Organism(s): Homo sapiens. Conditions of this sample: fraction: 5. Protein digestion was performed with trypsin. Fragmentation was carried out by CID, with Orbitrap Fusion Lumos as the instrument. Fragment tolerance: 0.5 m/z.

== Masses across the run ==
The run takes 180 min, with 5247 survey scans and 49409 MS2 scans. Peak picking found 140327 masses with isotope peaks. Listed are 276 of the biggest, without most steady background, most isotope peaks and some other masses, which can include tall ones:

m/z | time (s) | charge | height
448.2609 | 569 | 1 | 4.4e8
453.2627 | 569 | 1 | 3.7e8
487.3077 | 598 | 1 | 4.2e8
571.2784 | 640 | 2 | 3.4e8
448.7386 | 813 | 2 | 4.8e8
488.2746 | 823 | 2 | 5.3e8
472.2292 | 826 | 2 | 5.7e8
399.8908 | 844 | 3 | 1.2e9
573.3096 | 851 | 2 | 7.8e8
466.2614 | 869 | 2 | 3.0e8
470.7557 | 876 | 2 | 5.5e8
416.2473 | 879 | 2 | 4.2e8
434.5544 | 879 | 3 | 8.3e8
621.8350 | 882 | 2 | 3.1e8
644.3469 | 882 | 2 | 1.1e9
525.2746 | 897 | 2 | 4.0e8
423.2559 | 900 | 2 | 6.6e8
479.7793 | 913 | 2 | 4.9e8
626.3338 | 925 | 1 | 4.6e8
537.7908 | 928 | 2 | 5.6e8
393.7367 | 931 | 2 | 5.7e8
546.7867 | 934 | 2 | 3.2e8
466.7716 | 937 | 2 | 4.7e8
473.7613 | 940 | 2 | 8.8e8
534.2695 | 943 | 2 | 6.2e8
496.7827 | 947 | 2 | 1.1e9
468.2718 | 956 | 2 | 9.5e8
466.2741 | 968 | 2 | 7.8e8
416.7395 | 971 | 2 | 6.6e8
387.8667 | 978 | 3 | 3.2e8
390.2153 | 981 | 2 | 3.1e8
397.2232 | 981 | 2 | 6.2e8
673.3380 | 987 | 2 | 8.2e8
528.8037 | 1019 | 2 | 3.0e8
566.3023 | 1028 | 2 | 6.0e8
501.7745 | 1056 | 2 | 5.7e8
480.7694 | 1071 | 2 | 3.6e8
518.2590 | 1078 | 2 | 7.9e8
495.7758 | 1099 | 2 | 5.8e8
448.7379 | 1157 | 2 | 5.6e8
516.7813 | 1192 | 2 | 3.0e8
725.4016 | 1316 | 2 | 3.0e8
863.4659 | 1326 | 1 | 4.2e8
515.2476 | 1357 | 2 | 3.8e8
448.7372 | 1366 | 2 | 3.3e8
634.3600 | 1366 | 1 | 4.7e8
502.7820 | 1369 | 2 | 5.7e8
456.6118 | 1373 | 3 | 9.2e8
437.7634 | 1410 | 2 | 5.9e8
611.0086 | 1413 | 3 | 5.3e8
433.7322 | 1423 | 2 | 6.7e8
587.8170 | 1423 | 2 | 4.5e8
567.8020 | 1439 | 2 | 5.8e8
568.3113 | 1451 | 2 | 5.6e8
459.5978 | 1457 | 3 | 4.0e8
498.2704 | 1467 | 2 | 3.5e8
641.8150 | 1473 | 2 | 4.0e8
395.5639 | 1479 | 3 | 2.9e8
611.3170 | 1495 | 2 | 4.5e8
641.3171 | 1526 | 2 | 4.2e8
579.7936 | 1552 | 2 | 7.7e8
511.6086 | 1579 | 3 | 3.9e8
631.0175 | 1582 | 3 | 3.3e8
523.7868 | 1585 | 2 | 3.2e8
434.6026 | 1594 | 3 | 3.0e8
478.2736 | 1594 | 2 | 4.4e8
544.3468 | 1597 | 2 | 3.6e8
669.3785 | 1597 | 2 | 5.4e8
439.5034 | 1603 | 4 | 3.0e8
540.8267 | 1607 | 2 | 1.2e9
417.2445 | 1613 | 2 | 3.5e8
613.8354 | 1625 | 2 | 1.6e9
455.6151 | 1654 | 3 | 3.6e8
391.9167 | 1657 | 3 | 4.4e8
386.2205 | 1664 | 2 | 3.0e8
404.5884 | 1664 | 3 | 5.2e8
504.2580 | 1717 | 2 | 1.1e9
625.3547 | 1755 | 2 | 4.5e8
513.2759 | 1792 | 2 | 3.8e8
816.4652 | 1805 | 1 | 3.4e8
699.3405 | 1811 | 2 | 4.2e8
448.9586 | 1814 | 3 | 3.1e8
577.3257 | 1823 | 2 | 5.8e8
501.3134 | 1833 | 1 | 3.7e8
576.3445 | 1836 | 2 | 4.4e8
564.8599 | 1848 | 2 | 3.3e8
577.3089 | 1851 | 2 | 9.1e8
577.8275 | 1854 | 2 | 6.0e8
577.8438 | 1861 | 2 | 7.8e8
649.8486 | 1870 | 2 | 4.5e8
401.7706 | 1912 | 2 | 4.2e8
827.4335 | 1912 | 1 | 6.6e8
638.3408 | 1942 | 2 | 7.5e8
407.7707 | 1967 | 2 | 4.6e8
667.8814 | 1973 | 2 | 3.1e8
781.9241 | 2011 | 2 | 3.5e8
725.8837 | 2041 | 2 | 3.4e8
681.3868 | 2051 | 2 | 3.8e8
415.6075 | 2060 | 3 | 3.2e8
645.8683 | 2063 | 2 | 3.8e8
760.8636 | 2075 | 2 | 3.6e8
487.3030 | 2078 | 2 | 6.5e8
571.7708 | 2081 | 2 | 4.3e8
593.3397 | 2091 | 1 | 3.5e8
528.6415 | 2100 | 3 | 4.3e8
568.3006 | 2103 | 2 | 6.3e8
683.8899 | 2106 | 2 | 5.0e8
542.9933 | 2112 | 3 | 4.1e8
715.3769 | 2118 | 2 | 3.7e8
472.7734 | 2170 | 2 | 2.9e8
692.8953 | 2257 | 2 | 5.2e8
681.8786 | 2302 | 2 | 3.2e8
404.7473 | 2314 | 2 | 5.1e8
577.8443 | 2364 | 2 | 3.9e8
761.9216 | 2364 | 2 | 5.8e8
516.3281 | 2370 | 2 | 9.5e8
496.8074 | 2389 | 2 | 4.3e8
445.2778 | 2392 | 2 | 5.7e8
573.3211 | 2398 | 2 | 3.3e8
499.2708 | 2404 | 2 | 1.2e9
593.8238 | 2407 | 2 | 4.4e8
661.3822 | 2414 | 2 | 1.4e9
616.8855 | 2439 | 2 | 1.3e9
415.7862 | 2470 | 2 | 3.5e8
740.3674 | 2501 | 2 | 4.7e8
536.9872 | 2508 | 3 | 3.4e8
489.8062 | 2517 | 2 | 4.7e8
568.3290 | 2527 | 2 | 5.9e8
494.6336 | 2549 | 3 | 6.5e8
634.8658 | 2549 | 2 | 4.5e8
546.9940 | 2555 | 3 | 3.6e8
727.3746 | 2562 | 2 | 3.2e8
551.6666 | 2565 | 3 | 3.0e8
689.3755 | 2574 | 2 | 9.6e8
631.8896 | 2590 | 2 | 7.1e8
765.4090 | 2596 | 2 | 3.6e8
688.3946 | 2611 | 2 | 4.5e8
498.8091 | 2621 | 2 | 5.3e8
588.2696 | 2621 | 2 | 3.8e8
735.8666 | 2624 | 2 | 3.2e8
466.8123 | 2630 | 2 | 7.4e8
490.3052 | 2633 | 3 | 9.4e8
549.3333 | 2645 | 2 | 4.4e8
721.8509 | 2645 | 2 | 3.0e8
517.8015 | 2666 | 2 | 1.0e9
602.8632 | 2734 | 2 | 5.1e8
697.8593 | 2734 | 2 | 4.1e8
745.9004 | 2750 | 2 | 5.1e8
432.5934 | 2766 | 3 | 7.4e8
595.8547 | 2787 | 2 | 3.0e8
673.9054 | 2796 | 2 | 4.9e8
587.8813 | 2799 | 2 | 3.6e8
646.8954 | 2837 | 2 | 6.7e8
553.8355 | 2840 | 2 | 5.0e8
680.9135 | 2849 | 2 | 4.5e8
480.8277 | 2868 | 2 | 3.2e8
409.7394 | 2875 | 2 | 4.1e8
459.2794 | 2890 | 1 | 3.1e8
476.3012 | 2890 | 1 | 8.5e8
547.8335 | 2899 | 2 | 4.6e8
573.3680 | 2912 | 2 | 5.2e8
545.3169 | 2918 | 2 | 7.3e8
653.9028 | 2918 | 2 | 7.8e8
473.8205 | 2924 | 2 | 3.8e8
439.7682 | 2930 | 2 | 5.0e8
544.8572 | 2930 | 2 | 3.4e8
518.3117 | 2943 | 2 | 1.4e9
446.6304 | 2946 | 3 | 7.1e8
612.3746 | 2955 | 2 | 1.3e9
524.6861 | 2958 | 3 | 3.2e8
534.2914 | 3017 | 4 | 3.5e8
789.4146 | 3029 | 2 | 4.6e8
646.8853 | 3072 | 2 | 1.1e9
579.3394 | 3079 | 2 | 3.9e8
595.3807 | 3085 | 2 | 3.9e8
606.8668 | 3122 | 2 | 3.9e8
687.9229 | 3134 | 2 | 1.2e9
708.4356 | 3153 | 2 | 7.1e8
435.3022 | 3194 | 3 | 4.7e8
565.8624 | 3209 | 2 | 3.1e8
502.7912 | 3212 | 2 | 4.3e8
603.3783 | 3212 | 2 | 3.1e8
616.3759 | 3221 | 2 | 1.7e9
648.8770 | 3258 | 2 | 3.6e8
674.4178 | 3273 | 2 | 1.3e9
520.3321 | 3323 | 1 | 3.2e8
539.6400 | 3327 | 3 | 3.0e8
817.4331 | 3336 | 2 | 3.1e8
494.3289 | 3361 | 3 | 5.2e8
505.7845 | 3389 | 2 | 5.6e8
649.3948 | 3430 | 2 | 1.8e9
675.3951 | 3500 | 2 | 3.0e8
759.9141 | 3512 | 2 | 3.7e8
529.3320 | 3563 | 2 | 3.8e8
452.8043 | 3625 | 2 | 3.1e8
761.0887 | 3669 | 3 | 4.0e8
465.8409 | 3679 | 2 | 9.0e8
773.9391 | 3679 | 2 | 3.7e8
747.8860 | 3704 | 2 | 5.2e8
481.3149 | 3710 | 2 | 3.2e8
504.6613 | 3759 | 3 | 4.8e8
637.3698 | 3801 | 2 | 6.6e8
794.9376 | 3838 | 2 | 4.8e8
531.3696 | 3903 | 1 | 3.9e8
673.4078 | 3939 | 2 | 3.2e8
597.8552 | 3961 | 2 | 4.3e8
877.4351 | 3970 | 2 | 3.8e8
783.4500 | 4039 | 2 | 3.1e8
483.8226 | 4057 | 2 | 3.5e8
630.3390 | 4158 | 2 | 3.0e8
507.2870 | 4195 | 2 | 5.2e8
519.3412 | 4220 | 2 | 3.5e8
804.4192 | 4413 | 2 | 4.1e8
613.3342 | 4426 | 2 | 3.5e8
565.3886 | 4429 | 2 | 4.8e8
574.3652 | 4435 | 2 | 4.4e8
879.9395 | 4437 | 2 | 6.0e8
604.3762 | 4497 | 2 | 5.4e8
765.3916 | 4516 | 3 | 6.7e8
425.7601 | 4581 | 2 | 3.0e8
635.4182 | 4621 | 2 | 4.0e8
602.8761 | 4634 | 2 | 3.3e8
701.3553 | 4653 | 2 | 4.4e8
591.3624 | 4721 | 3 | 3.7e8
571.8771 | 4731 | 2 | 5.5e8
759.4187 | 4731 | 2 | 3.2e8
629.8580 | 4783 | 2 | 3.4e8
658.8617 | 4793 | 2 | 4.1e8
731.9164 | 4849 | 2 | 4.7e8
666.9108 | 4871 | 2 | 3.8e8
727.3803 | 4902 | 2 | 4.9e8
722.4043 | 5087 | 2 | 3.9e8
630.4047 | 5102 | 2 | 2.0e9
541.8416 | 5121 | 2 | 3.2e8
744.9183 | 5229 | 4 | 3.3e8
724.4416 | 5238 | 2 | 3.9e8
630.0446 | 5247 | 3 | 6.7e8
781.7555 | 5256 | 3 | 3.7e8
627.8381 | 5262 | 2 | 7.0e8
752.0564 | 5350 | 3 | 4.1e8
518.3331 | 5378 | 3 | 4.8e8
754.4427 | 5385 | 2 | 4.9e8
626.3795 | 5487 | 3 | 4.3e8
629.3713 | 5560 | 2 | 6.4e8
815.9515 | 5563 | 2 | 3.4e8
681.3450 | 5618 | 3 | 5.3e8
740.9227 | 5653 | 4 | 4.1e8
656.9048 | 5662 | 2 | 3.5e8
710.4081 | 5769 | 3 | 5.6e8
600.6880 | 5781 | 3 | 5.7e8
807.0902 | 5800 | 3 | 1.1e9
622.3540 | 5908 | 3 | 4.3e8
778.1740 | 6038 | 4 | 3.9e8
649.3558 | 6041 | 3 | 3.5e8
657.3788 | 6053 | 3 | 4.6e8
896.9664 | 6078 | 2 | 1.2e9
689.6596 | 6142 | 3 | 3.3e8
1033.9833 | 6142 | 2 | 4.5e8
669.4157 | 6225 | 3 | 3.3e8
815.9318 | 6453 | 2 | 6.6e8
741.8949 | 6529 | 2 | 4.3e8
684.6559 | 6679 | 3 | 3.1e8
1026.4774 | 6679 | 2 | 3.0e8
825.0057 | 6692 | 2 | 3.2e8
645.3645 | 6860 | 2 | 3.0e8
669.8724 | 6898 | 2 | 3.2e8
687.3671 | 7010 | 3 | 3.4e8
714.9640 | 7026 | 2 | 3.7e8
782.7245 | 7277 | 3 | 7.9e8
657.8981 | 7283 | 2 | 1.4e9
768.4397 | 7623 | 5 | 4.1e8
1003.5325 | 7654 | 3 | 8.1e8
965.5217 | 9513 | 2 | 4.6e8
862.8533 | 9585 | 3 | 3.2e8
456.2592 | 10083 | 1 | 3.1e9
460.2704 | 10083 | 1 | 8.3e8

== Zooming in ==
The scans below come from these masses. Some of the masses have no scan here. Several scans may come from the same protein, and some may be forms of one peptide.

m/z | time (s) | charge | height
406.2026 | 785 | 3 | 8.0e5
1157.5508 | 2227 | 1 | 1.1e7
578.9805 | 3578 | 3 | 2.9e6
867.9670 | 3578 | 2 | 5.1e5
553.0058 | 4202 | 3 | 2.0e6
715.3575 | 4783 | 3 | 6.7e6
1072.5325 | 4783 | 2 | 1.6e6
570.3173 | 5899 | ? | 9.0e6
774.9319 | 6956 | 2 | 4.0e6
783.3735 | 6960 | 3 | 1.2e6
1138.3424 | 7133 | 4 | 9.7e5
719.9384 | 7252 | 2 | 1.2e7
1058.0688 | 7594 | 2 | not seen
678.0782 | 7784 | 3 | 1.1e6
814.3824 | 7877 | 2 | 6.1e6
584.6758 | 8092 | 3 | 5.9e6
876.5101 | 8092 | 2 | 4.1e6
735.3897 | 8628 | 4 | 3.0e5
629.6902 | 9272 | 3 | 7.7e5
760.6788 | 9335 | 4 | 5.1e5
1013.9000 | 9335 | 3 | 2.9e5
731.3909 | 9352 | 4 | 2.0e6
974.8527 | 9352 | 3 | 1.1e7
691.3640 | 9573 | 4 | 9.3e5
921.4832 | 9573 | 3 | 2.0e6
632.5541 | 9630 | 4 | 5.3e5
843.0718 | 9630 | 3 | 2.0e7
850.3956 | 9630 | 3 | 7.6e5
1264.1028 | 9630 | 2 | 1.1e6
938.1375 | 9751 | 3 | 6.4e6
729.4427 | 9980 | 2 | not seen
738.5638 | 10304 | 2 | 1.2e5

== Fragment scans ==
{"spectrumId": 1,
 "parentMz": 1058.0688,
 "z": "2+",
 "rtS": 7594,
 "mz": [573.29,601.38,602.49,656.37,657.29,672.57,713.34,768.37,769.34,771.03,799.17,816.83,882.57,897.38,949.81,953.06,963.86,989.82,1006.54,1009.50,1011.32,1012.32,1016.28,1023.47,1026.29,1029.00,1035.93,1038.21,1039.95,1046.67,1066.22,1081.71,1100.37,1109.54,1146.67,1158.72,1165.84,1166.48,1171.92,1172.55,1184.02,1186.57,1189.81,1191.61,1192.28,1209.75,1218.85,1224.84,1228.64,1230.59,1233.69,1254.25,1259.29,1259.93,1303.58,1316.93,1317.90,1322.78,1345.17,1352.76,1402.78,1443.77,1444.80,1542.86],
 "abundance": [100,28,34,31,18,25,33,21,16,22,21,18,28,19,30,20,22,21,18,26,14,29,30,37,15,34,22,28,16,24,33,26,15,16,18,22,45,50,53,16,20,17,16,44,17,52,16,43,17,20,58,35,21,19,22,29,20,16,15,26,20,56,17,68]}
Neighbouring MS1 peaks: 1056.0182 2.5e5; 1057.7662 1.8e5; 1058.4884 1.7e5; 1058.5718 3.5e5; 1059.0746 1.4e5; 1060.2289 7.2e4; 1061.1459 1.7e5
Candidates:
  (+229.16)-VEDVPIPIYFPPESQR	0.90
Source protein: Large ribosomal subunit protein bL28m (MRPL28, Q13084)
Assignments: b3 573.29 | y6 713.34 | b6 882.57 | y8 1023.47 | y10 1233.69 | b10 1402.78 | y12 1443.77 | y12 13C 1444.80 | y13 1542.86

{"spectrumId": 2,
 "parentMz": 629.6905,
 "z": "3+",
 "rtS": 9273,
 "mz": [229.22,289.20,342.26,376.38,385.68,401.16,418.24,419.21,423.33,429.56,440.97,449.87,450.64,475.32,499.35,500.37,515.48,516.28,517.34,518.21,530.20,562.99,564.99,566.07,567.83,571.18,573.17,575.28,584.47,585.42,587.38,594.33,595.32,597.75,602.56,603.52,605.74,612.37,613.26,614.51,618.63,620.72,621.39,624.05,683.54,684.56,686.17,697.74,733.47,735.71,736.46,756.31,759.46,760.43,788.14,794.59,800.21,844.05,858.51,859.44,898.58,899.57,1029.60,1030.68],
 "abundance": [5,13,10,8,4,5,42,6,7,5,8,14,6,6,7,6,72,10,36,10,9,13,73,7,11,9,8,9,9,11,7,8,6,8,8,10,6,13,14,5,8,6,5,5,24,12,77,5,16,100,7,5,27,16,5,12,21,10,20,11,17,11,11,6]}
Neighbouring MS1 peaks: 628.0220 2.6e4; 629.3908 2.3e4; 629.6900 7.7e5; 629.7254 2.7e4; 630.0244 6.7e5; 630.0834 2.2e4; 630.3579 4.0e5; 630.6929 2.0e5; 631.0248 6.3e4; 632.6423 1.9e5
Candidates:
  (+229.16)-IQIVSQMVELVENR	0.99
Source protein: Inhibitor of growth protein 1 (ING1, Q9UK53)
Assignments: y2 289.20 | y3-NH3 401.16 | y3 418.24 | y3 13C 419.21 | y4-H2O 499.35 | b7^2+ 515.48 | y4 517.34 | y4 13C 518.21 | b8^2+ 564.99 | b3 584.47 | y5-H2O 612.37 | b4 683.54 | b4 13C 684.56 | b10^2+ 686.17 | b11^2+ 735.71 | y6 759.46 | y6 13C 760.43 | b12^2+ 800.21 | y7 858.51 | y7 13C 859.44 | b6 898.58 | b6 13C 899.57 | b7 1029.60 | b7 13C 1030.68

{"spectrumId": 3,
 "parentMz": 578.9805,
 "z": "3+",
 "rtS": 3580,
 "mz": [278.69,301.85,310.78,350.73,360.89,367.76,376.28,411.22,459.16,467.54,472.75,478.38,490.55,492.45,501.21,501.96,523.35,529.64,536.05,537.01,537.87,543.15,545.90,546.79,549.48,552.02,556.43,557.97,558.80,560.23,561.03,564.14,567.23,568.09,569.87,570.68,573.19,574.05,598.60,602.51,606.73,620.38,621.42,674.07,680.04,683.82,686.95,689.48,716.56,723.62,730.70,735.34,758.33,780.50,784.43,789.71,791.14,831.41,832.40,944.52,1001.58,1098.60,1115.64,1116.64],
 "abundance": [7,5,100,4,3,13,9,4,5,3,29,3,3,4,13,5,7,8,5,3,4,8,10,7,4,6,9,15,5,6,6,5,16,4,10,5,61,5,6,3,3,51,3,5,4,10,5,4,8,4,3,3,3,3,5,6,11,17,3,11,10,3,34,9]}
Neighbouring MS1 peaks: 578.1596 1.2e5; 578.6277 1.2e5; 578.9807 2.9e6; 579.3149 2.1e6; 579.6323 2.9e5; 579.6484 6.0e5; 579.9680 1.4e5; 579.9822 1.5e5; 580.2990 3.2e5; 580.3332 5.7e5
Candidates:
  (+229.16)-QVVC(+57.02)DLGNPM(+15.99)K(+229.16)	0.99
Source protein: Integrin alpha-V (ITGAV, P06756)
Assignments: y3^2+ 310.78 | y4^2+ 367.76 | y1 376.28 | b6^2+ 472.75 | b7^2+ or y7-H2O^2+ 501.21 | y2 523.35 | b3 556.43 | precursor-H2O^3+ 573.19 | y3 620.38 | y3 13C 621.42 | y10^2+ 689.48 | b5 831.41 | b5 13C 832.40 | b6 944.52 | b7 1001.58 | b8-NH3 1098.60 | b8 1115.64 | b8 13C 1116.64

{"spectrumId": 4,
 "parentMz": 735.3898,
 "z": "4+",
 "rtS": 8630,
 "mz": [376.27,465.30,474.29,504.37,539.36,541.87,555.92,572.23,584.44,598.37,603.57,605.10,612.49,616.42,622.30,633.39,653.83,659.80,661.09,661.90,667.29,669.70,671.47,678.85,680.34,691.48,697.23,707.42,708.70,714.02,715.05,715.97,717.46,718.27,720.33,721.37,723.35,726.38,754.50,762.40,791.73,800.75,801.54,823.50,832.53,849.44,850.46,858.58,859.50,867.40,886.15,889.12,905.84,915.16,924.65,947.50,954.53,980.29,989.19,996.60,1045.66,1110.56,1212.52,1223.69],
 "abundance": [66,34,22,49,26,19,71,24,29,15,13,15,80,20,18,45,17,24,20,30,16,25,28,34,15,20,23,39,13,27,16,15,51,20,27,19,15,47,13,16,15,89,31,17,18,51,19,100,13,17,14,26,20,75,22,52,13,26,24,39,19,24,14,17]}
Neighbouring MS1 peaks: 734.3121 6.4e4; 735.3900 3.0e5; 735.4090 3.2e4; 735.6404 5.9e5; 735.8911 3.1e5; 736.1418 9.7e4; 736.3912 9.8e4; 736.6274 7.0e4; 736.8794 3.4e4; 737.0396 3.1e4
Candidates:
  (+229.16)-QILSEM(+15.99)YIDPDLLAELSEEQK(+229.16)	0.99
Source protein: SH2 domain-containing protein 4A (SH2D4A, Q9H788)
Assignments: y1 376.27 | y2 504.37 | b3 584.44 | y3-NH3 616.42 | y3 633.39 | b4 671.47 | y4 762.40 | y12^2+ 800.75 | b12-H2O^2+ 823.50 | b12^2+ or y5-NH3 832.53 | y5 849.44 | y5 13C 850.46 | y13^2+ 858.58 | b13^2+ 889.12 | y14^2+ 915.16 | b14^2+ 924.65 | b6 947.50 | b15^2+ 989.19 | y15^2+ 996.60 | b16^2+ 1045.66 | b7 1110.56 | b8 1223.69

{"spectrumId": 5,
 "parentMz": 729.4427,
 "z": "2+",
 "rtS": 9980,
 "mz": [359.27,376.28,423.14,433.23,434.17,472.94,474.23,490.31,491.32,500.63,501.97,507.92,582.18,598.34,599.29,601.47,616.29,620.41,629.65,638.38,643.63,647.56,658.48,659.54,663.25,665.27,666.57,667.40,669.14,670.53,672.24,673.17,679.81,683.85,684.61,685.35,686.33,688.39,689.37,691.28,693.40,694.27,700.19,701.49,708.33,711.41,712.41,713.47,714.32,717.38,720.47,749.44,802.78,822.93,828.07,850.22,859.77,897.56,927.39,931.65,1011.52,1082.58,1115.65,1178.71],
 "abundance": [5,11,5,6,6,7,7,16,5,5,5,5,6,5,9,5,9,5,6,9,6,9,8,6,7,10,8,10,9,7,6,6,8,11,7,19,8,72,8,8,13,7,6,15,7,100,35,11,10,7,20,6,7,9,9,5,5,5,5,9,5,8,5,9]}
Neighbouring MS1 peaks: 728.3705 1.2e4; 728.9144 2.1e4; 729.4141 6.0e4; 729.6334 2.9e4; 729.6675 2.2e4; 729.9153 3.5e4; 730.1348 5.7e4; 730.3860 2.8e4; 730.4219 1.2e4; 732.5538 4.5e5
Candidates: no confident match

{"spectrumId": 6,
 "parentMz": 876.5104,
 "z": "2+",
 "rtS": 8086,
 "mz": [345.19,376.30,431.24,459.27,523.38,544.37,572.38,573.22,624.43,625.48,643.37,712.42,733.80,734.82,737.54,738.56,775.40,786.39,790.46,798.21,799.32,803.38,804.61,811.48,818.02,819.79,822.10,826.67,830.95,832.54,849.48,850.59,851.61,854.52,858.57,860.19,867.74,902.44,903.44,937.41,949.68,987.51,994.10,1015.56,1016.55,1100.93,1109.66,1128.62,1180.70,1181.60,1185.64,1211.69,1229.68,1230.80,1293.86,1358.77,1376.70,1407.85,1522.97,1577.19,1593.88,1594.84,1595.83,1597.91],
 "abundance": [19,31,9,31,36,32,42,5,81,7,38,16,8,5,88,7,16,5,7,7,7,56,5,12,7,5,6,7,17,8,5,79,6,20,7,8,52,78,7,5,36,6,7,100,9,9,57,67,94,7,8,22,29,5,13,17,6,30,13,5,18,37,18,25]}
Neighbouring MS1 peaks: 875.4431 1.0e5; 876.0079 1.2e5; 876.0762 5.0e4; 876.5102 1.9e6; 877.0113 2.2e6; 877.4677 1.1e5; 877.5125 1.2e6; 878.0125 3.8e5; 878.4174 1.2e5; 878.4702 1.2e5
Candidates:
  (+229.16)-DNIAC(+57.02)VILTFK(+229.16)	0.99
Source protein: Glucose-6-phosphate 1-dehydrogenase (G6PD, P11413)
Assignments: b1 345.19 | y1 376.30 | a2 431.24 | b2 459.27 | y2 523.38 | a3 544.37 | b3 572.38 | b3 13C 573.22 | y3 624.43 | b4 643.37 | y4 737.54 | y4 13C 738.56 | a5 775.40 | b5-NH3 786.39 | b5 803.38 | y5-H2O 832.54 | y5 850.59 | y5 13C 851.61 | precursor-H2O^2+ 867.74 | b6 902.44 | b6 13C 903.44 | y6 949.68 | a7 987.51 | b7 1015.56 | b7 13C 1016.55 | y7 1109.66 | b8 1128.62 | y8 1180.70 | y8 13C 1181.60 | b9-H2O 1211.69 | b9 1229.68 | b9 13C 1230.80 | y9 1293.86 | b10-H2O 1358.77 | b10 1376.70 | y10 1407.85

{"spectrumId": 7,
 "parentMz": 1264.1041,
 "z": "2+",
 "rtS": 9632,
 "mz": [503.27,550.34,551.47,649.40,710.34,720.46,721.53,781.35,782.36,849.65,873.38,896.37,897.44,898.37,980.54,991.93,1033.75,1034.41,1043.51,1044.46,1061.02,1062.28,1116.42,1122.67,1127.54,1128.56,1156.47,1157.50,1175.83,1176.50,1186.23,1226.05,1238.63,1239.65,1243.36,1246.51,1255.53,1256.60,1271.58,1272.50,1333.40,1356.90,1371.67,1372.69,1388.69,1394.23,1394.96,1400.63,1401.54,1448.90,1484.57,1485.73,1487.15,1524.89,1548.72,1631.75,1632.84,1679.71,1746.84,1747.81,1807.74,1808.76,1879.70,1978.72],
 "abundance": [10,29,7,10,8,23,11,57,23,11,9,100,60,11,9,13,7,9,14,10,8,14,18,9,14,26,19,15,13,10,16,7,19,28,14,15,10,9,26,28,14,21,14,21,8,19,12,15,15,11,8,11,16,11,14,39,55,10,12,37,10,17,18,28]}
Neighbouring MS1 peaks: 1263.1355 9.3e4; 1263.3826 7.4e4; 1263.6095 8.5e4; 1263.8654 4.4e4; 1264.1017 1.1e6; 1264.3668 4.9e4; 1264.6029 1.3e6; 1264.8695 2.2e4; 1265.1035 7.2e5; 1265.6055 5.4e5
Candidates:
  (+229.16)-GSEYDDFLDEFMEAVSSK(+229.16)	0.99
Source protein: NADP-dependent malic enzyme (ME1, P48163)
Assignments: b3 503.27 | y3 550.34 | y3 13C 551.47 | y4 649.40 | y5 720.46 | y5 13C 721.53 | b5 781.35 | b5 13C 782.36 | b6 896.37 | b6 13C 897.44 | y7 980.54 | b7 1043.51 | b7 13C 1044.46 | y8 1127.54 | a8 1128.56 | b8 1156.47 | b8 13C 1157.50 | y9-H2O 1238.63 | y9-NH3 1239.65 | y9 1256.60 | b9 1271.58 | y10 1371.67 | b10 1400.63 | b10 13C 1401.54 | y12 1631.75 | y13 1746.84 | b13 1807.74

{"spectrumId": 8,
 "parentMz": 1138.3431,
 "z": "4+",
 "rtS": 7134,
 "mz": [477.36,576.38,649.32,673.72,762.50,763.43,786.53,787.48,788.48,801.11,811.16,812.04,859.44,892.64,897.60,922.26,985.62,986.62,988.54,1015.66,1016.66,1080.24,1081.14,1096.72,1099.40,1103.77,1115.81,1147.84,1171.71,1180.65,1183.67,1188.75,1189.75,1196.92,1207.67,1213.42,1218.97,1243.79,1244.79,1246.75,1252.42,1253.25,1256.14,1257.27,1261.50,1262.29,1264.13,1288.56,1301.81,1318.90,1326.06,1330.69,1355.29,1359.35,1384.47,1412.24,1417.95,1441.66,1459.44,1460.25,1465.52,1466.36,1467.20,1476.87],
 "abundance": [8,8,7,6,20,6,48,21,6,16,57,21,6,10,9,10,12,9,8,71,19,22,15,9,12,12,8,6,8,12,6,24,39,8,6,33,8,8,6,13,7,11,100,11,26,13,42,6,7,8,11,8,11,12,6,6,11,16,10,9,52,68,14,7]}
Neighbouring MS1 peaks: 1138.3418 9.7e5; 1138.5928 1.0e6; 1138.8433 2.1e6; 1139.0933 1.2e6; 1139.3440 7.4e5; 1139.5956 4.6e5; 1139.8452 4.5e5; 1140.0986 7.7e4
Candidates:
  (+229.16)-ANFSLPEK(+229.16)C(+57.02)DYMDEVTYGELEK(+229.16)EEAQPIVTK(+229.16)	0.99
Source protein: Heterogeneous nuclear ribonucleoprotein U-like protein 2 (HNRNPUL2, Q1KMD3)
Assignments: y2 477.36 | y3 576.38 | b4 649.32 | b8^2+ 673.72 | b5 762.50 | b5 13C 763.43 | y5 786.53 | y5 13C 787.48 | y10^2+ 801.11 | b10^2+ 811.16 | b6 859.44 | b11^2+ 892.64 | y6-NH3 897.60 | y12^2+ 922.26 | y7 985.62 | y7 13C 986.62 | b7 988.54 | b13^2+ 1015.66 | b14^2+ 1080.24 | y15^2+ or y8-H2O 1096.72 | y17^2+ 1196.92 | b25^3+ 1213.42 | y9 1243.79 | y9 13C 1244.79 | y18^2+ or b17^2+ 1261.50 | y26^3+ 1264.13 | y19^2+ 1318.90 | b28^3+ 1326.06 | y28^3+ 1330.69 | y20^2+ 1384.47 | y21^2+ 1465.52

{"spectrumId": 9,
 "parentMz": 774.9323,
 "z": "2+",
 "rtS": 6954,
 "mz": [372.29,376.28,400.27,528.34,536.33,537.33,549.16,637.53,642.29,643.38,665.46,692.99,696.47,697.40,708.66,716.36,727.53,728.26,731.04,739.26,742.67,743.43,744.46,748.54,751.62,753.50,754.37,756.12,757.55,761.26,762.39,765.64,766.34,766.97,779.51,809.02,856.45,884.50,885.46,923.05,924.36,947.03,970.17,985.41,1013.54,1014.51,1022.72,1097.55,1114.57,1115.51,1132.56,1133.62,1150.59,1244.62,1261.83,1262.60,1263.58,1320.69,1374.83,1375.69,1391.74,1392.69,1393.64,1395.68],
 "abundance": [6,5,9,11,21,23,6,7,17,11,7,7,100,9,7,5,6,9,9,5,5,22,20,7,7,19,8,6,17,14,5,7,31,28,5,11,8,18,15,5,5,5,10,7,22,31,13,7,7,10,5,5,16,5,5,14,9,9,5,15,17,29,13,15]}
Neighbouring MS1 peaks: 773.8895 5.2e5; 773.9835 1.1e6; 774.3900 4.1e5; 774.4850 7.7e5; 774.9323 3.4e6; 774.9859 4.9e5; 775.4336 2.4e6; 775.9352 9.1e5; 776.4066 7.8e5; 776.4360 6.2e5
Candidates:
  (+229.16)-GIQNEIETFLR	0.99
Source protein: Purine nucleoside phosphorylase LACC1 (LACC1, Q8IV20)
Assignments: a2 372.29 | b2 400.27 | b3 528.34 | y4 536.33 | b4 642.29 | y5 665.46 | a5 743.43 | precursor-H2O^2+ 766.34 | a6 856.45 | b6 884.50 | b7 1013.54 | b8-NH3 1097.55 | b8 1114.57 | y9-NH3 1132.56 | y10 1262.60 | y10 13C 1263.58 | b10 1374.83

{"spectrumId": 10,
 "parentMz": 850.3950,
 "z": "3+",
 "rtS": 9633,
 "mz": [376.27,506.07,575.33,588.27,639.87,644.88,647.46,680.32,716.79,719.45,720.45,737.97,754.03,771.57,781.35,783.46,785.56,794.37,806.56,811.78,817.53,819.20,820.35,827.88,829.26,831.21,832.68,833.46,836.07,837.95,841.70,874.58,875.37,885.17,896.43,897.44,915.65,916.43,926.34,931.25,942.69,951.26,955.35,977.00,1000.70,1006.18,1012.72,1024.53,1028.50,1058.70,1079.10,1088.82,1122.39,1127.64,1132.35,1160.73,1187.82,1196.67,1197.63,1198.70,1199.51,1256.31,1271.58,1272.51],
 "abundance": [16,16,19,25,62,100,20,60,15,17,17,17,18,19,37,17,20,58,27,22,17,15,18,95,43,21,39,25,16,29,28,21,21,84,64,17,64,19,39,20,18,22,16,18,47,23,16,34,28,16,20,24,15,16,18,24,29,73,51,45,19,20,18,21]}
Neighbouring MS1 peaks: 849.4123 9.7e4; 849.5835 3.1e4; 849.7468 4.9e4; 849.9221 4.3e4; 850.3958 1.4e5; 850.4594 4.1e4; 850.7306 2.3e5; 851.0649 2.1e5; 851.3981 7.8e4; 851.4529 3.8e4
Compared with scan 7, this peptide measures about 21.97 Da heavier. The peaks in common include scan 7's b5, b6 and b9.
Candidates:
  (+229.16)-GSEYDDFLDEFMEAVSSK(+229.16) with a sodium ion in place of a proton (+21.982 Da); the site is not settled	0.90
Source protein: NADP-dependent malic enzyme (ME1, P48163)
Assignments: y1 376.27 | y8^2+ 575.33 | y9^2+ 639.87 | y11^2+ 754.03 | b5 781.35 | y12^2+ 827.88 | y13^2+ 885.17 | b6 896.43 | b6 13C 897.44 | b13^2+ 915.65 | y14^2+ 942.69 | b14^2+ 951.26 | b15^2+ 1000.70 | y16^2+ 1088.82 | b9 1271.58

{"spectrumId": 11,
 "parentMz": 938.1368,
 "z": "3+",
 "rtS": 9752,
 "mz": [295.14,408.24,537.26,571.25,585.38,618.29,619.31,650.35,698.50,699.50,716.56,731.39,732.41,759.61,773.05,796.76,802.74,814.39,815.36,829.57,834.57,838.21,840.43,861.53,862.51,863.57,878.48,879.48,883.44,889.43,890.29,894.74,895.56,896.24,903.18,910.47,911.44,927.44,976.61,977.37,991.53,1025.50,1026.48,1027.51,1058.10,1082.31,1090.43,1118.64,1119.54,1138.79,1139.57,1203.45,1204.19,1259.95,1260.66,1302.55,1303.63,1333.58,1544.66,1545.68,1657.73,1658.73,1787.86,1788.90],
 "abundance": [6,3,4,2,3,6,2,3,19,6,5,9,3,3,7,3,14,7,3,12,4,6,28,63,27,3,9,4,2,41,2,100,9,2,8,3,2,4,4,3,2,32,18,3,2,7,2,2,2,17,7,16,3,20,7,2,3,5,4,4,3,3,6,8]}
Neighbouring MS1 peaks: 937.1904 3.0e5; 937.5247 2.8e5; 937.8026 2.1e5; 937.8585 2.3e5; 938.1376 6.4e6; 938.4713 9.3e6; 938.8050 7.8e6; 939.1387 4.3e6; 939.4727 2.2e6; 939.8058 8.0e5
Candidates:
  (+229.16)-ELLLYPC(+57.02)GQQDQLPDYLELFE	0.99
Source protein: SH2 domain-containing protein 4A (SH2D4A, Q9H788)
Assignments: y2 295.14 | y3 408.24 | y4 537.26 | b3 585.38 | y5 650.35 | b4 698.50 | b4 13C 699.50 | b10^2+ 716.56 | b12^2+ 838.21 | b5 861.53 | b5 13C 862.51 | b13^2+ 894.74 | y7-H2O 910.47 | b15-H2O^2+ 991.53 | y8 1025.50 | y8 13C 1026.48 | b16^2+ 1082.31 | b7 1118.64 | b17^2+ or y9 1138.79 | b18^2+ 1203.45 | b19^2+ 1259.95 | b9 1303.63 | b13 1787.86 | b13 13C 1788.90

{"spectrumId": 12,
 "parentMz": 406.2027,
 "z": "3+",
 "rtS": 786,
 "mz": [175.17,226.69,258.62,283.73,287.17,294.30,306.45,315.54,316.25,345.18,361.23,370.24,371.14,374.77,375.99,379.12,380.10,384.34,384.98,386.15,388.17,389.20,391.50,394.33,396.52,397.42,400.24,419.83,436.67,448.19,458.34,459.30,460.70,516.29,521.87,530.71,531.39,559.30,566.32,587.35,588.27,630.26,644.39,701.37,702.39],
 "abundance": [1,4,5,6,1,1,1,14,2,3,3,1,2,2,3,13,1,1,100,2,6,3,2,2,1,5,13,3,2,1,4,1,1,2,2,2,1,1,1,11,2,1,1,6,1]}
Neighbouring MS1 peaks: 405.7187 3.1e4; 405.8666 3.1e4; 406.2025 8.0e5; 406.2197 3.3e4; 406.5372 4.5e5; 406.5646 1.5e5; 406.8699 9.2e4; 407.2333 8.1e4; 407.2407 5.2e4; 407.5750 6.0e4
Candidates:
  (+229.16)-DLEGGHGM(+15.99)R	0.99
Source protein: Probable ATP-dependent RNA helicase DDX28 (DDX28, Q9NUL7)
Assignments: y4^2+ 258.62 | y6^2+ 315.54 | b1 345.18 | y3-H2O 361.23 | y3 379.12 | y3 13C 380.10 | precursor-H2O^3+ 400.24 | b6^2+ 419.83 | y8^2+ 436.67 | b2 458.34 | b2 13C 459.30 | b3 587.35 | b3 13C 588.27 | b5 701.37 | b5 13C 702.39

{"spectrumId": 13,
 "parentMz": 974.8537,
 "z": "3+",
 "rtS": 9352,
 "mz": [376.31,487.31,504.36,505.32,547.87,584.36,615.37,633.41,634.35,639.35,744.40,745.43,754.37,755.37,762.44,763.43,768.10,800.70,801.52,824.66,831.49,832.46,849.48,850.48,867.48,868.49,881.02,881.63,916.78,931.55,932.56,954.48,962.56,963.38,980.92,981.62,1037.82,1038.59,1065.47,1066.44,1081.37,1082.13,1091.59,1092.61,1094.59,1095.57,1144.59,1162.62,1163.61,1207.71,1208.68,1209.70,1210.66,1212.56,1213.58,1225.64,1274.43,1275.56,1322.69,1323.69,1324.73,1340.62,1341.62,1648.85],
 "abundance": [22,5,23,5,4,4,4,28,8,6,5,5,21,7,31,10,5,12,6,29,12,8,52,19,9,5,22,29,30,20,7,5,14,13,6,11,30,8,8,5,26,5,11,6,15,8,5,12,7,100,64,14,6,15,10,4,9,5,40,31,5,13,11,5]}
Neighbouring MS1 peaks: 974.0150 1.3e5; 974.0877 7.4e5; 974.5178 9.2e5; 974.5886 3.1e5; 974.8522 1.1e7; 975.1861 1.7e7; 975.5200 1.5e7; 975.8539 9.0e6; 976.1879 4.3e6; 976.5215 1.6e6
Against scan 4, this peptide measures about 15.99 Da lighter. The peaks in common include scan 4's b3, y1, y2, y3, y4 and y5. Shifted by that mass, divided by the ion's charge: scan 4's b6 to 931.55, b7 to 1094.59, b8 to 1207.71, b13^2+ to 881.02, b14^2+ to 916.78.
Candidates:
  (+229.16)-QILSEMYIDPDLLAELSEEQK(+229.16)	0.99
Source protein: SH2 domain-containing protein 4A (SH2D4A, Q9H788)
Assignments: y1 376.31 | y2-NH3 487.31 | y2 504.36 | y2 13C 505.32 | b3 584.36 | y3-H2O 615.37 | y3 633.41 | y3 13C 634.35 | y4-H2O 744.40 | y4 762.44 | y4 13C 763.43 | b11^2+ 768.10 | b12^2+ 824.66 | y5-H2O 831.49 | y5 849.48 | y5 13C 850.48 | b13^2+ 881.02 | b14^2+ 916.78 | b6 931.55 | b6 13C 932.56 | y6 962.56 | b16^2+ 1037.82 | b17^2+ 1081.37 | y7 1091.59 | y7 13C 1092.61 | b7 1094.59 | b7 13C 1095.57 | y8-H2O 1144.59 | y8 1162.62 | y8 13C 1163.61 | b8 1207.71 | b8 13C 1208.68 | b20^2+ or y20-H2O^2+ 1274.43 | b9 1322.69 | b9 13C 1323.69

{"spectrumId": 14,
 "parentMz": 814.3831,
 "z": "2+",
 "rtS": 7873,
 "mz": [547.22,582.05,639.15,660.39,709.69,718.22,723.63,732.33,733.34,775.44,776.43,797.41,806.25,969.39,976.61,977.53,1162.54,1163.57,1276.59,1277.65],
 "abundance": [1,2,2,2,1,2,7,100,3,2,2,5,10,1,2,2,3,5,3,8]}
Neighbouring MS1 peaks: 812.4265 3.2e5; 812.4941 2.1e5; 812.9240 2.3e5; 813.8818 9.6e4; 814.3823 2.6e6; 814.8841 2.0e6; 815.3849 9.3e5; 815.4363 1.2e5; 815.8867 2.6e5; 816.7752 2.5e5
Candidates:
  (+229.16)-STELDSNWNWF	0.90
Source protein: ADP-ribosylation factor GTPase-activating protein 2 (ARFGAP2, Q8N6H7)
Assignments: b4 660.39 | b5 775.44 | precursor-NH3^2+ 806.25 | b8 1162.54 | b9 1276.59

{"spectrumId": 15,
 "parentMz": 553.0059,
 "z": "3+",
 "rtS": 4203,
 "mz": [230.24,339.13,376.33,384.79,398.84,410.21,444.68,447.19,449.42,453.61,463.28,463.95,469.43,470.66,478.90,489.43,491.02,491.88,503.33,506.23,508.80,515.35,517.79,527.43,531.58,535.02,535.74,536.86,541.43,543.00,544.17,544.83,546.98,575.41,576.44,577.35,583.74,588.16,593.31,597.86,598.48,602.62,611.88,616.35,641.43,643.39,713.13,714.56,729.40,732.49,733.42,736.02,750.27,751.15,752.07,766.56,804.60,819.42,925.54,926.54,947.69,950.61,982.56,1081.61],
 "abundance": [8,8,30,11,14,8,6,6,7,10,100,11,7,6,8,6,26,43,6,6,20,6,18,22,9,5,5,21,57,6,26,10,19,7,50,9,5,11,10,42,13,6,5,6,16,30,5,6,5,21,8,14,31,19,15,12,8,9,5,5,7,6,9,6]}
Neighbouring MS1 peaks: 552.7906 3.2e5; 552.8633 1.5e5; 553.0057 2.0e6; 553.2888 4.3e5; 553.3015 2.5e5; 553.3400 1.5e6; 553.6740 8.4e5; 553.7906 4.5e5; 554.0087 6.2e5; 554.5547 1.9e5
Candidates:
  (+229.16)-REPALEGVLSK(+229.16)	0.99
Source protein: Oxysterol-binding protein-related protein 10 (OSBPL10, Q9BXB5)
Assignments: y1 376.33 | b5^2+ 398.84 | y2 463.28 | b7^2+ 491.88 | b2 515.35 | b8^2+ 541.43 | precursor-H2O^3+ 546.98 | y3 576.44 | y3 13C 577.35 | b9^2+ 597.86 | b10^2+ 641.43 | y5 732.49 | y5 13C 733.42 | b6 925.54 | b7 982.56 | b8 1081.61

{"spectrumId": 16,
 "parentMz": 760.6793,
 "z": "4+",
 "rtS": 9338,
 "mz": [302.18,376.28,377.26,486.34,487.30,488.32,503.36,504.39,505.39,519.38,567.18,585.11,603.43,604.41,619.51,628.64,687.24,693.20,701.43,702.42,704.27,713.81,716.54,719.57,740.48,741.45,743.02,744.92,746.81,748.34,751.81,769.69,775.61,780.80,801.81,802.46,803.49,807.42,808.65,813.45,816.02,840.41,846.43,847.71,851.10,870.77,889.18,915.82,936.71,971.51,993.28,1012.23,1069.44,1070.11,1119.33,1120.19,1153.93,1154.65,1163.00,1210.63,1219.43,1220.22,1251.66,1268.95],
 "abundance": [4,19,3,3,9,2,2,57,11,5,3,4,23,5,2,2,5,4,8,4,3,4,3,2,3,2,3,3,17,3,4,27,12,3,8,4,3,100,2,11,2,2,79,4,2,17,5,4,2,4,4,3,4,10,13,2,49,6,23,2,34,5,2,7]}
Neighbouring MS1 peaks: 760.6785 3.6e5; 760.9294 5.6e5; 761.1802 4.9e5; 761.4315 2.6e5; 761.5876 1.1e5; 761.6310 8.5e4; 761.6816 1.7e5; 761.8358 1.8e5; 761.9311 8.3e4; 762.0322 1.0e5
Candidates:
  (+229.16)-VGSEVPGTVISFVTHPWDVSLVQK(+229.16)	0.99
Source protein: Probable ATP-dependent RNA helicase DDX28 (DDX28, Q9NUL7)
Assignments: y1 376.28 | y1 13C 377.26 | y2-H2O 486.34 | y2-NH3 487.30 | y2-NH3 13C 488.32 | y2 504.39 | y2 13C 505.39 | y3 603.43 | y3 13C 604.41 | b5 701.43 | b5 13C 702.42 | y4 716.54 | b15^2+ 870.77 | y14^2+ 936.71 | y15^2+ 993.28 | b17^2+ 1012.23 | b19^2+ 1119.33 | b20-H2O^2+ 1153.93 | b20^2+ 1163.00 | b21^2+ 1219.43 | b22^2+ 1268.95

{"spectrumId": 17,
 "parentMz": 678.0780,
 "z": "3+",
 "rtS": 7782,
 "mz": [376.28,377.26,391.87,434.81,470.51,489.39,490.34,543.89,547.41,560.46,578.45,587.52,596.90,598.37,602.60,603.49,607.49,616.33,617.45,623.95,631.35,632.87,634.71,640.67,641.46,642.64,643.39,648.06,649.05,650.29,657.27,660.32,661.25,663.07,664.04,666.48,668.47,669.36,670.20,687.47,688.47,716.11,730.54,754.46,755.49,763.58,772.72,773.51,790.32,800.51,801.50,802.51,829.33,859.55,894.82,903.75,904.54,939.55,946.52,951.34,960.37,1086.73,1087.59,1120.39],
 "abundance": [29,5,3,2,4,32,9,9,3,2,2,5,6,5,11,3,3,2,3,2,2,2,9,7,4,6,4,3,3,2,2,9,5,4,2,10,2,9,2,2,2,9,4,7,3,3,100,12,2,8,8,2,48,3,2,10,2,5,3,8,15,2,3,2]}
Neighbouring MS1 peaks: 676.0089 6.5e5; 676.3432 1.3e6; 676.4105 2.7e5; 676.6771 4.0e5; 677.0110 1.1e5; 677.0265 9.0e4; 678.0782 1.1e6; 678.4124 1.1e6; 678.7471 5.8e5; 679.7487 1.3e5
Candidates:
  (+229.16)-IGVAAIGGAFSEQILK(+229.16)	0.99
Source protein: NADP-dependent malic enzyme (ME1, P48163)
Assignments: y1 376.28 | y1 13C 377.26 | y2 489.39 | y2 13C 490.34 | b10^2+ 543.89 | y3 602.60 | y3 13C 603.49 | b13^2+ 716.11 | y4 730.54 | b6 754.46 | b6 13C 755.49 | b14^2+ 772.72 | b15^2+ 829.33 | y5 859.55 | b9 939.55 | y6 946.52 | b10 1086.73

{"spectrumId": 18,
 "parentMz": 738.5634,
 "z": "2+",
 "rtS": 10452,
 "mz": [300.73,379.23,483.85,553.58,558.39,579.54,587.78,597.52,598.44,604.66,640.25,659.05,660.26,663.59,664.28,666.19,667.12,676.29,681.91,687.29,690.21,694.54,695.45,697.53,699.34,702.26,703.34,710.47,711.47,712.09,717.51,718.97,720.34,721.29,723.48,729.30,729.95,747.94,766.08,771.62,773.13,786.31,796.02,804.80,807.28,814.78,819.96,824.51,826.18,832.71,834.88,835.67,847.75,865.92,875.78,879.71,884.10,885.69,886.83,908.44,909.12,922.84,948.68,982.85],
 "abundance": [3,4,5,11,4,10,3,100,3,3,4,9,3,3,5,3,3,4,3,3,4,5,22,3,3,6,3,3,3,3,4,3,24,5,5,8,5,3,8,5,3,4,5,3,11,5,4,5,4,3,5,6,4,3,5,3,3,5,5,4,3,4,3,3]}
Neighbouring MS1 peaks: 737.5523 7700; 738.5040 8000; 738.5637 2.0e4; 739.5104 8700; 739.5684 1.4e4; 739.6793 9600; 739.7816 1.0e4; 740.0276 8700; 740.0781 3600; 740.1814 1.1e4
Candidates: unidentified

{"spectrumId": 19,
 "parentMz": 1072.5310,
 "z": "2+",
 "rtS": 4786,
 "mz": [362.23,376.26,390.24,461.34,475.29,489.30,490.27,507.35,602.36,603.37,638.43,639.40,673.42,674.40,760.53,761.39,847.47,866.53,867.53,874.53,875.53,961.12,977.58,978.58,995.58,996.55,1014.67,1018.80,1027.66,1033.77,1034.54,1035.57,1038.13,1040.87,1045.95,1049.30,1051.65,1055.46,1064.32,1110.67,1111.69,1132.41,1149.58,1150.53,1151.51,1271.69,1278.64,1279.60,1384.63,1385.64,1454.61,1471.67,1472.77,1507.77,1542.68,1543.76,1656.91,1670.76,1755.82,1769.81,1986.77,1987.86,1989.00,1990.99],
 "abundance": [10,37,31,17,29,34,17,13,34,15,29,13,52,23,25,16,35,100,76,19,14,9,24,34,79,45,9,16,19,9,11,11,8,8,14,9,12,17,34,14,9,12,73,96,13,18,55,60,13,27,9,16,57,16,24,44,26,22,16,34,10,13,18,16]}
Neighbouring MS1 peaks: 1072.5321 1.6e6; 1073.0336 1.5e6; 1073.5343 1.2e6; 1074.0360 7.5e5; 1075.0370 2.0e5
Candidates:
  (+229.16)-C(+57.02)VLASNC(+57.02)DEPMYVK(+229.16)	0.99
Source protein: Small ribosomal subunit protein eS12 (RPS12, P25398)
Assignments: a1 362.23 | y1 376.26 | b1 390.24 | a2 461.34 | y2 475.29 | b2 489.30 | b3 602.36 | b3 13C 603.37 | y3 638.43 | y3 13C 639.40 | b4 673.42 | b4 13C 674.40 | b5 760.53 | b5 13C 761.39 | y5 866.53 | b6 874.53 | y6-H2O 977.58 | y6-NH3 978.58 | y6 995.58 | y6 13C 996.55 | b7 1034.54 | y7 1110.67 | y7 13C 1111.69 | b8 1149.58 | b9 1278.64 | y9 1384.63 | y10-NH3 1454.61 | y10 1471.67 | y11 1542.68

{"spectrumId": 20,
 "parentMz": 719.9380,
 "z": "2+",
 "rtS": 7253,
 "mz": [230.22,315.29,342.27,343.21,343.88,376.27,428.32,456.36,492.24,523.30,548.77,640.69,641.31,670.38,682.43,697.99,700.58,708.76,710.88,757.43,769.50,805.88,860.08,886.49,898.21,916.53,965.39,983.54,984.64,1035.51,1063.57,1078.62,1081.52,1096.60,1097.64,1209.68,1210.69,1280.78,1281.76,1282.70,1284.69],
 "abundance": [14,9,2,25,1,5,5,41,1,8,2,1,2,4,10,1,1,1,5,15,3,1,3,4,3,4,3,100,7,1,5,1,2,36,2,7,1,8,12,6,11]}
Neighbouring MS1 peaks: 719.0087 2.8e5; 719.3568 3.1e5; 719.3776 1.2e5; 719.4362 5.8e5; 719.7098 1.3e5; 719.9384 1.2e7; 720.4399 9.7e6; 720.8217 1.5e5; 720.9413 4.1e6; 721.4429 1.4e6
Candidates:
  (+229.16)-ILPESFFK(+229.16)	0.99
Source protein: WW domain-containing transcription regulator protein 1 (WWTR1, Q9GZV5)
Assignments: a1 315.29 | b1 343.21 | y1 376.27 | a2 428.32 | b2 456.36 | y2 523.30 | y7^2+ 548.77 | y3 670.38 | b4 682.43 | precursor-H2O^2+ 710.88 | y4 757.43 | b5 769.50 | y5 886.49 | b6 916.53 | y6-H2O 965.39 | y6 983.54 | y6 13C 984.64 | b7 1063.57 | y7-H2O 1078.62 | y7 1096.60 | y7 13C 1097.64

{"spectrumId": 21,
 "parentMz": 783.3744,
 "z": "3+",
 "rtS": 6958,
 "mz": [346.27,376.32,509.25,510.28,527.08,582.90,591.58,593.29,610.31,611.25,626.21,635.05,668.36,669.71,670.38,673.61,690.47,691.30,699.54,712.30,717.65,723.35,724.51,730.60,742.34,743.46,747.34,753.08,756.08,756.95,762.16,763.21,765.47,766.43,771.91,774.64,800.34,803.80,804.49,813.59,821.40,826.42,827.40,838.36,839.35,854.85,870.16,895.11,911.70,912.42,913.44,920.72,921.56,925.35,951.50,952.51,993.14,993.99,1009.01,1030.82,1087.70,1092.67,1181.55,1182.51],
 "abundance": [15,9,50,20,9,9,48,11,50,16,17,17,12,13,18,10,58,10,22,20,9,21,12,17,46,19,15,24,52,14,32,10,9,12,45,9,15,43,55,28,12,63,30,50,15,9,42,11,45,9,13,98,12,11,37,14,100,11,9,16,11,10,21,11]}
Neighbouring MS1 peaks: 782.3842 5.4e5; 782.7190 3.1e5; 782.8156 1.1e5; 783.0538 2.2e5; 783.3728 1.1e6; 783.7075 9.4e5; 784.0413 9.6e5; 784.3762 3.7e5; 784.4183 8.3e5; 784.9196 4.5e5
Candidates:
  (+229.16)-GMFFNPEESELDLTYGNR	0.99
Source protein: Glucose-6-phosphate 1-dehydrogenase (G6PD, P11413)
Assignments: y3 346.27 | y4 509.25 | y4 13C 510.28 | y5-NH3 593.29 | y5 610.31 | y5 13C 611.25 | b9^2+ 635.05 | b10-H2O^2+ 690.47 | b10^2+ 699.54 | b4 712.30 | y6 723.35 | y6 13C 724.51 | b11^2+ 756.08 | y13^2+ 762.16 | b12-H2O^2+ 804.49 | b12^2+ 813.59 | y7-NH3 821.40 | b5 826.42 | b5 13C 827.40 | y7 838.36 | y7 13C 839.35 | b13^2+ 870.16 | b14-H2O^2+ 911.70 | b14^2+ 920.72 | y8 951.50 | y8 13C 952.51 | b15-H2O^2+ 993.14 | b17^2+ 1087.70 | b8 1181.55 | b8 13C 1182.51

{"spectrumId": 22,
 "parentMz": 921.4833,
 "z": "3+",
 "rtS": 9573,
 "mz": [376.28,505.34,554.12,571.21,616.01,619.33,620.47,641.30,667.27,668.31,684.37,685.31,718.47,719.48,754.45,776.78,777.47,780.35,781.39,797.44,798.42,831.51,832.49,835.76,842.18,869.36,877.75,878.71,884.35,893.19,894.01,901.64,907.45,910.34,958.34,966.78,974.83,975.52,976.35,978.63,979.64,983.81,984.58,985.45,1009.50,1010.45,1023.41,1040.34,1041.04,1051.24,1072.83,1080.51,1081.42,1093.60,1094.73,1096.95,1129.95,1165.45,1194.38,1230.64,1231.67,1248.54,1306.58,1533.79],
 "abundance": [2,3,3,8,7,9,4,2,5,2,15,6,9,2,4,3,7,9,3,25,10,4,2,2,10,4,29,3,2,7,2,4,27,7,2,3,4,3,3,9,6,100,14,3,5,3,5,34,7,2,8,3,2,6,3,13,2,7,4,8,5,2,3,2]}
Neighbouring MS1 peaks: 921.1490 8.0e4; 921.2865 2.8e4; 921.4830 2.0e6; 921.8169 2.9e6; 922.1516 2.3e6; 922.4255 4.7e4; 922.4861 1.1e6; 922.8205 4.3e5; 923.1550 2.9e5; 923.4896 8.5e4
Candidates:
  (+229.16)-YGM(+15.99)SPYPGIDLSQVYDLLEK(+229.16)	0.99
Source protein: Tyrosine-protein kinase ABL2 (ABL2, P42684)
Assignments: y1 376.28 | y8^2+ 619.33 | b4 684.37 | b4 13C 685.31 | b14^2+ 877.75 | y6 1009.50 | y6 13C 1010.45 | b7-H2O 1023.41 | y16^2+ 1040.34 | b17^2+ 1072.83 | b8-H2O 1080.51 | b8-H2O 13C 1081.42

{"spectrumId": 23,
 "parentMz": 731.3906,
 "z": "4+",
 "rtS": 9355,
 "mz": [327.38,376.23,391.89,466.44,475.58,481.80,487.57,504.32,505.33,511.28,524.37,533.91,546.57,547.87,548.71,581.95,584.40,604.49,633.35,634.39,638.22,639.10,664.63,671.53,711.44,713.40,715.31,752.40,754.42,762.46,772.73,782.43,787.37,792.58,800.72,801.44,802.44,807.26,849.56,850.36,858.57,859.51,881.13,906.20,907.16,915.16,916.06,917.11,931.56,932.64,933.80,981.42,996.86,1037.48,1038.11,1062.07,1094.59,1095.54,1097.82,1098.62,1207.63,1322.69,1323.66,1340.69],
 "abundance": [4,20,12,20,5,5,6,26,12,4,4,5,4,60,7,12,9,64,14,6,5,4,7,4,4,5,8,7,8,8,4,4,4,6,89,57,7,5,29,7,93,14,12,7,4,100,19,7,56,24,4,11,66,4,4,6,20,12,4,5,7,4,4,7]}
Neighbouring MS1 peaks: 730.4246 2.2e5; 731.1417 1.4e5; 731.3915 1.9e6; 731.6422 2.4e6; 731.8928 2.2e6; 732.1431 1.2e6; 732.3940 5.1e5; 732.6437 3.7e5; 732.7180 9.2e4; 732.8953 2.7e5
The same neutral mass as scan 13, at another charge and at about the same time. The peaks in common include scan 13's b8, b9, b13^2+, y1, y2, y3, y4 and y5.
Candidates:
  (+229.16)-QILSEMYIDPDLLAELSEEQK(+229.16)	0.99
Source protein: SH2 domain-containing protein 4A (SH2D4A, Q9H788)
Assignments: y1 376.23 | b6^2+ 466.44 | y6^2+ 481.80 | y2 504.32 | b7^2+ 547.87 | y8^2+ 581.95 | b3 584.40 | b8^2+ 604.49 | y3 633.35 | y3 13C 634.39 | b4 671.53 | y11^2+ 752.40 | y4 762.46 | b5-H2O 782.43 | y12^2+ 800.72 | y5 849.56 | y13^2+ 858.57 | b13^2+ 881.13 | y14^2+ 915.16 | b6 931.56 | b6 13C 932.64 | b15^2+ 981.42 | y15^2+ 996.86 | y16^2+ 1062.07 | b7 1094.59 | b7 13C 1095.54 | b8 1207.63 | b9 1322.69 | b9 13C 1323.66

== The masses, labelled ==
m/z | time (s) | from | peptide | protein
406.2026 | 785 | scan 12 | (+229.16)-DLEGGHGM(+15.99)R | DDX28
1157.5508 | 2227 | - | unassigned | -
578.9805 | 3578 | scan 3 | (+229.16)-QVVC(+57.02)DLGNPM(+15.99)K(+229.16) | ITGAV
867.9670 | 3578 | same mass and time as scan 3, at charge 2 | (+229.16)-QVVC(+57.02)DLGNPM(+15.99)K(+229.16) | ITGAV
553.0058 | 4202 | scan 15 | (+229.16)-REPALEGVLSK(+229.16) | OSBPL10
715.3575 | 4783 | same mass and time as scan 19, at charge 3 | (+229.16)-C(+57.02)VLASNC(+57.02)DEPMYVK(+229.16) | RPS12
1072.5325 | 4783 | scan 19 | (+229.16)-C(+57.02)VLASNC(+57.02)DEPMYVK(+229.16) | RPS12
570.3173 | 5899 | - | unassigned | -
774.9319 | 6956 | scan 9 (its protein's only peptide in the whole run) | (+229.16)-GIQNEIETFLR | LACC1 (rests on one peptide)
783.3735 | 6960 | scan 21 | (+229.16)-GMFFNPEESELDLTYGNR | G6PD
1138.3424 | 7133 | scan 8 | (+229.16)-ANFSLPEK(+229.16)C(+57.02)DYMDEVTYGELEK(+229.16)EEAQPIVTK(+229.16) | HNRNPUL2
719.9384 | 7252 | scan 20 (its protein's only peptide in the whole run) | (+229.16)-ILPESFFK(+229.16) | WWTR1 (rests on one peptide)
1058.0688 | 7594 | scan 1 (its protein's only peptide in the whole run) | (+229.16)-VEDVPIPIYFPPESQR | MRPL28 (rests on one peptide)
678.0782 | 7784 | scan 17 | (+229.16)-IGVAAIGGAFSEQILK(+229.16) | ME1
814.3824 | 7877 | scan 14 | (+229.16)-STELDSNWNWF | ARFGAP2
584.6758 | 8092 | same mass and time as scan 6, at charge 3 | (+229.16)-DNIAC(+57.02)VILTFK(+229.16) | G6PD
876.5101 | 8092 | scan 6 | (+229.16)-DNIAC(+57.02)VILTFK(+229.16) | G6PD
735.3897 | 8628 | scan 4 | (+229.16)-QILSEM(+15.99)YIDPDLLAELSEEQK(+229.16) | SH2D4A
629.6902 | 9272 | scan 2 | (+229.16)-IQIVSQMVELVENR | ING1
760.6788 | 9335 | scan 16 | (+229.16)-VGSEVPGTVISFVTHPWDVSLVQK(+229.16) | DDX28
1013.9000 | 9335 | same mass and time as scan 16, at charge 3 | (+229.16)-VGSEVPGTVISFVTHPWDVSLVQK(+229.16) | DDX28
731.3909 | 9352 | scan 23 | (+229.16)-QILSEMYIDPDLLAELSEEQK(+229.16) | SH2D4A
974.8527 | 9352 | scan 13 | (+229.16)-QILSEMYIDPDLLAELSEEQK(+229.16) | SH2D4A
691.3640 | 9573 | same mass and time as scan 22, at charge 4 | (+229.16)-YGM(+15.99)SPYPGIDLSQVYDLLEK(+229.16) | ABL2
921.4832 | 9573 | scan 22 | (+229.16)-YGM(+15.99)SPYPGIDLSQVYDLLEK(+229.16) | ABL2
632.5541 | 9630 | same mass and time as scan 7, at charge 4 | (+229.16)-GSEYDDFLDEFMEAVSSK(+229.16) | ME1
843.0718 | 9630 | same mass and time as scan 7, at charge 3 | (+229.16)-GSEYDDFLDEFMEAVSSK(+229.16) | ME1
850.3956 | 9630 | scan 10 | (+229.16)-GSEYDDFLDEFMEAVSSK(+229.16) plus a sodium ion in place of a proton (+21.982 Da), site not determined | ME1
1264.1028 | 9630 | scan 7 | (+229.16)-GSEYDDFLDEFMEAVSSK(+229.16) | ME1
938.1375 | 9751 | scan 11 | (+229.16)-ELLLYPC(+57.02)GQQDQLPDYLELFE | SH2D4A
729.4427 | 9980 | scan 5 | unassigned | -
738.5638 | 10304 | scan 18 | unassigned | -

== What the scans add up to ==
- Scans 4, 11, 13 and 23: 2 peptides of SH2 domain-containing protein 4A (SH2D4A, Q9H788). These scans cover residues 4-24 and 434-454 of its 454 residues.
- Scans 6 and 21: 2 peptides of Glucose-6-phosphate 1-dehydrogenase (G6PD, P11413). These scans cover residues 228-238 and 410-427 of its 515 residues.
- Scans 7, 10 and 17: 2 peptides of NADP-dependent malic enzyme (ME1, P48163). These scans cover residues 218-235 and 377-392 of its 572 residues.
- Scans 12 and 16: 2 peptides of Probable ATP-dependent RNA helicase DDX28 (DDX28, Q9NUL7). These scans cover residues 236-244 and 491-514 of its 540 residues.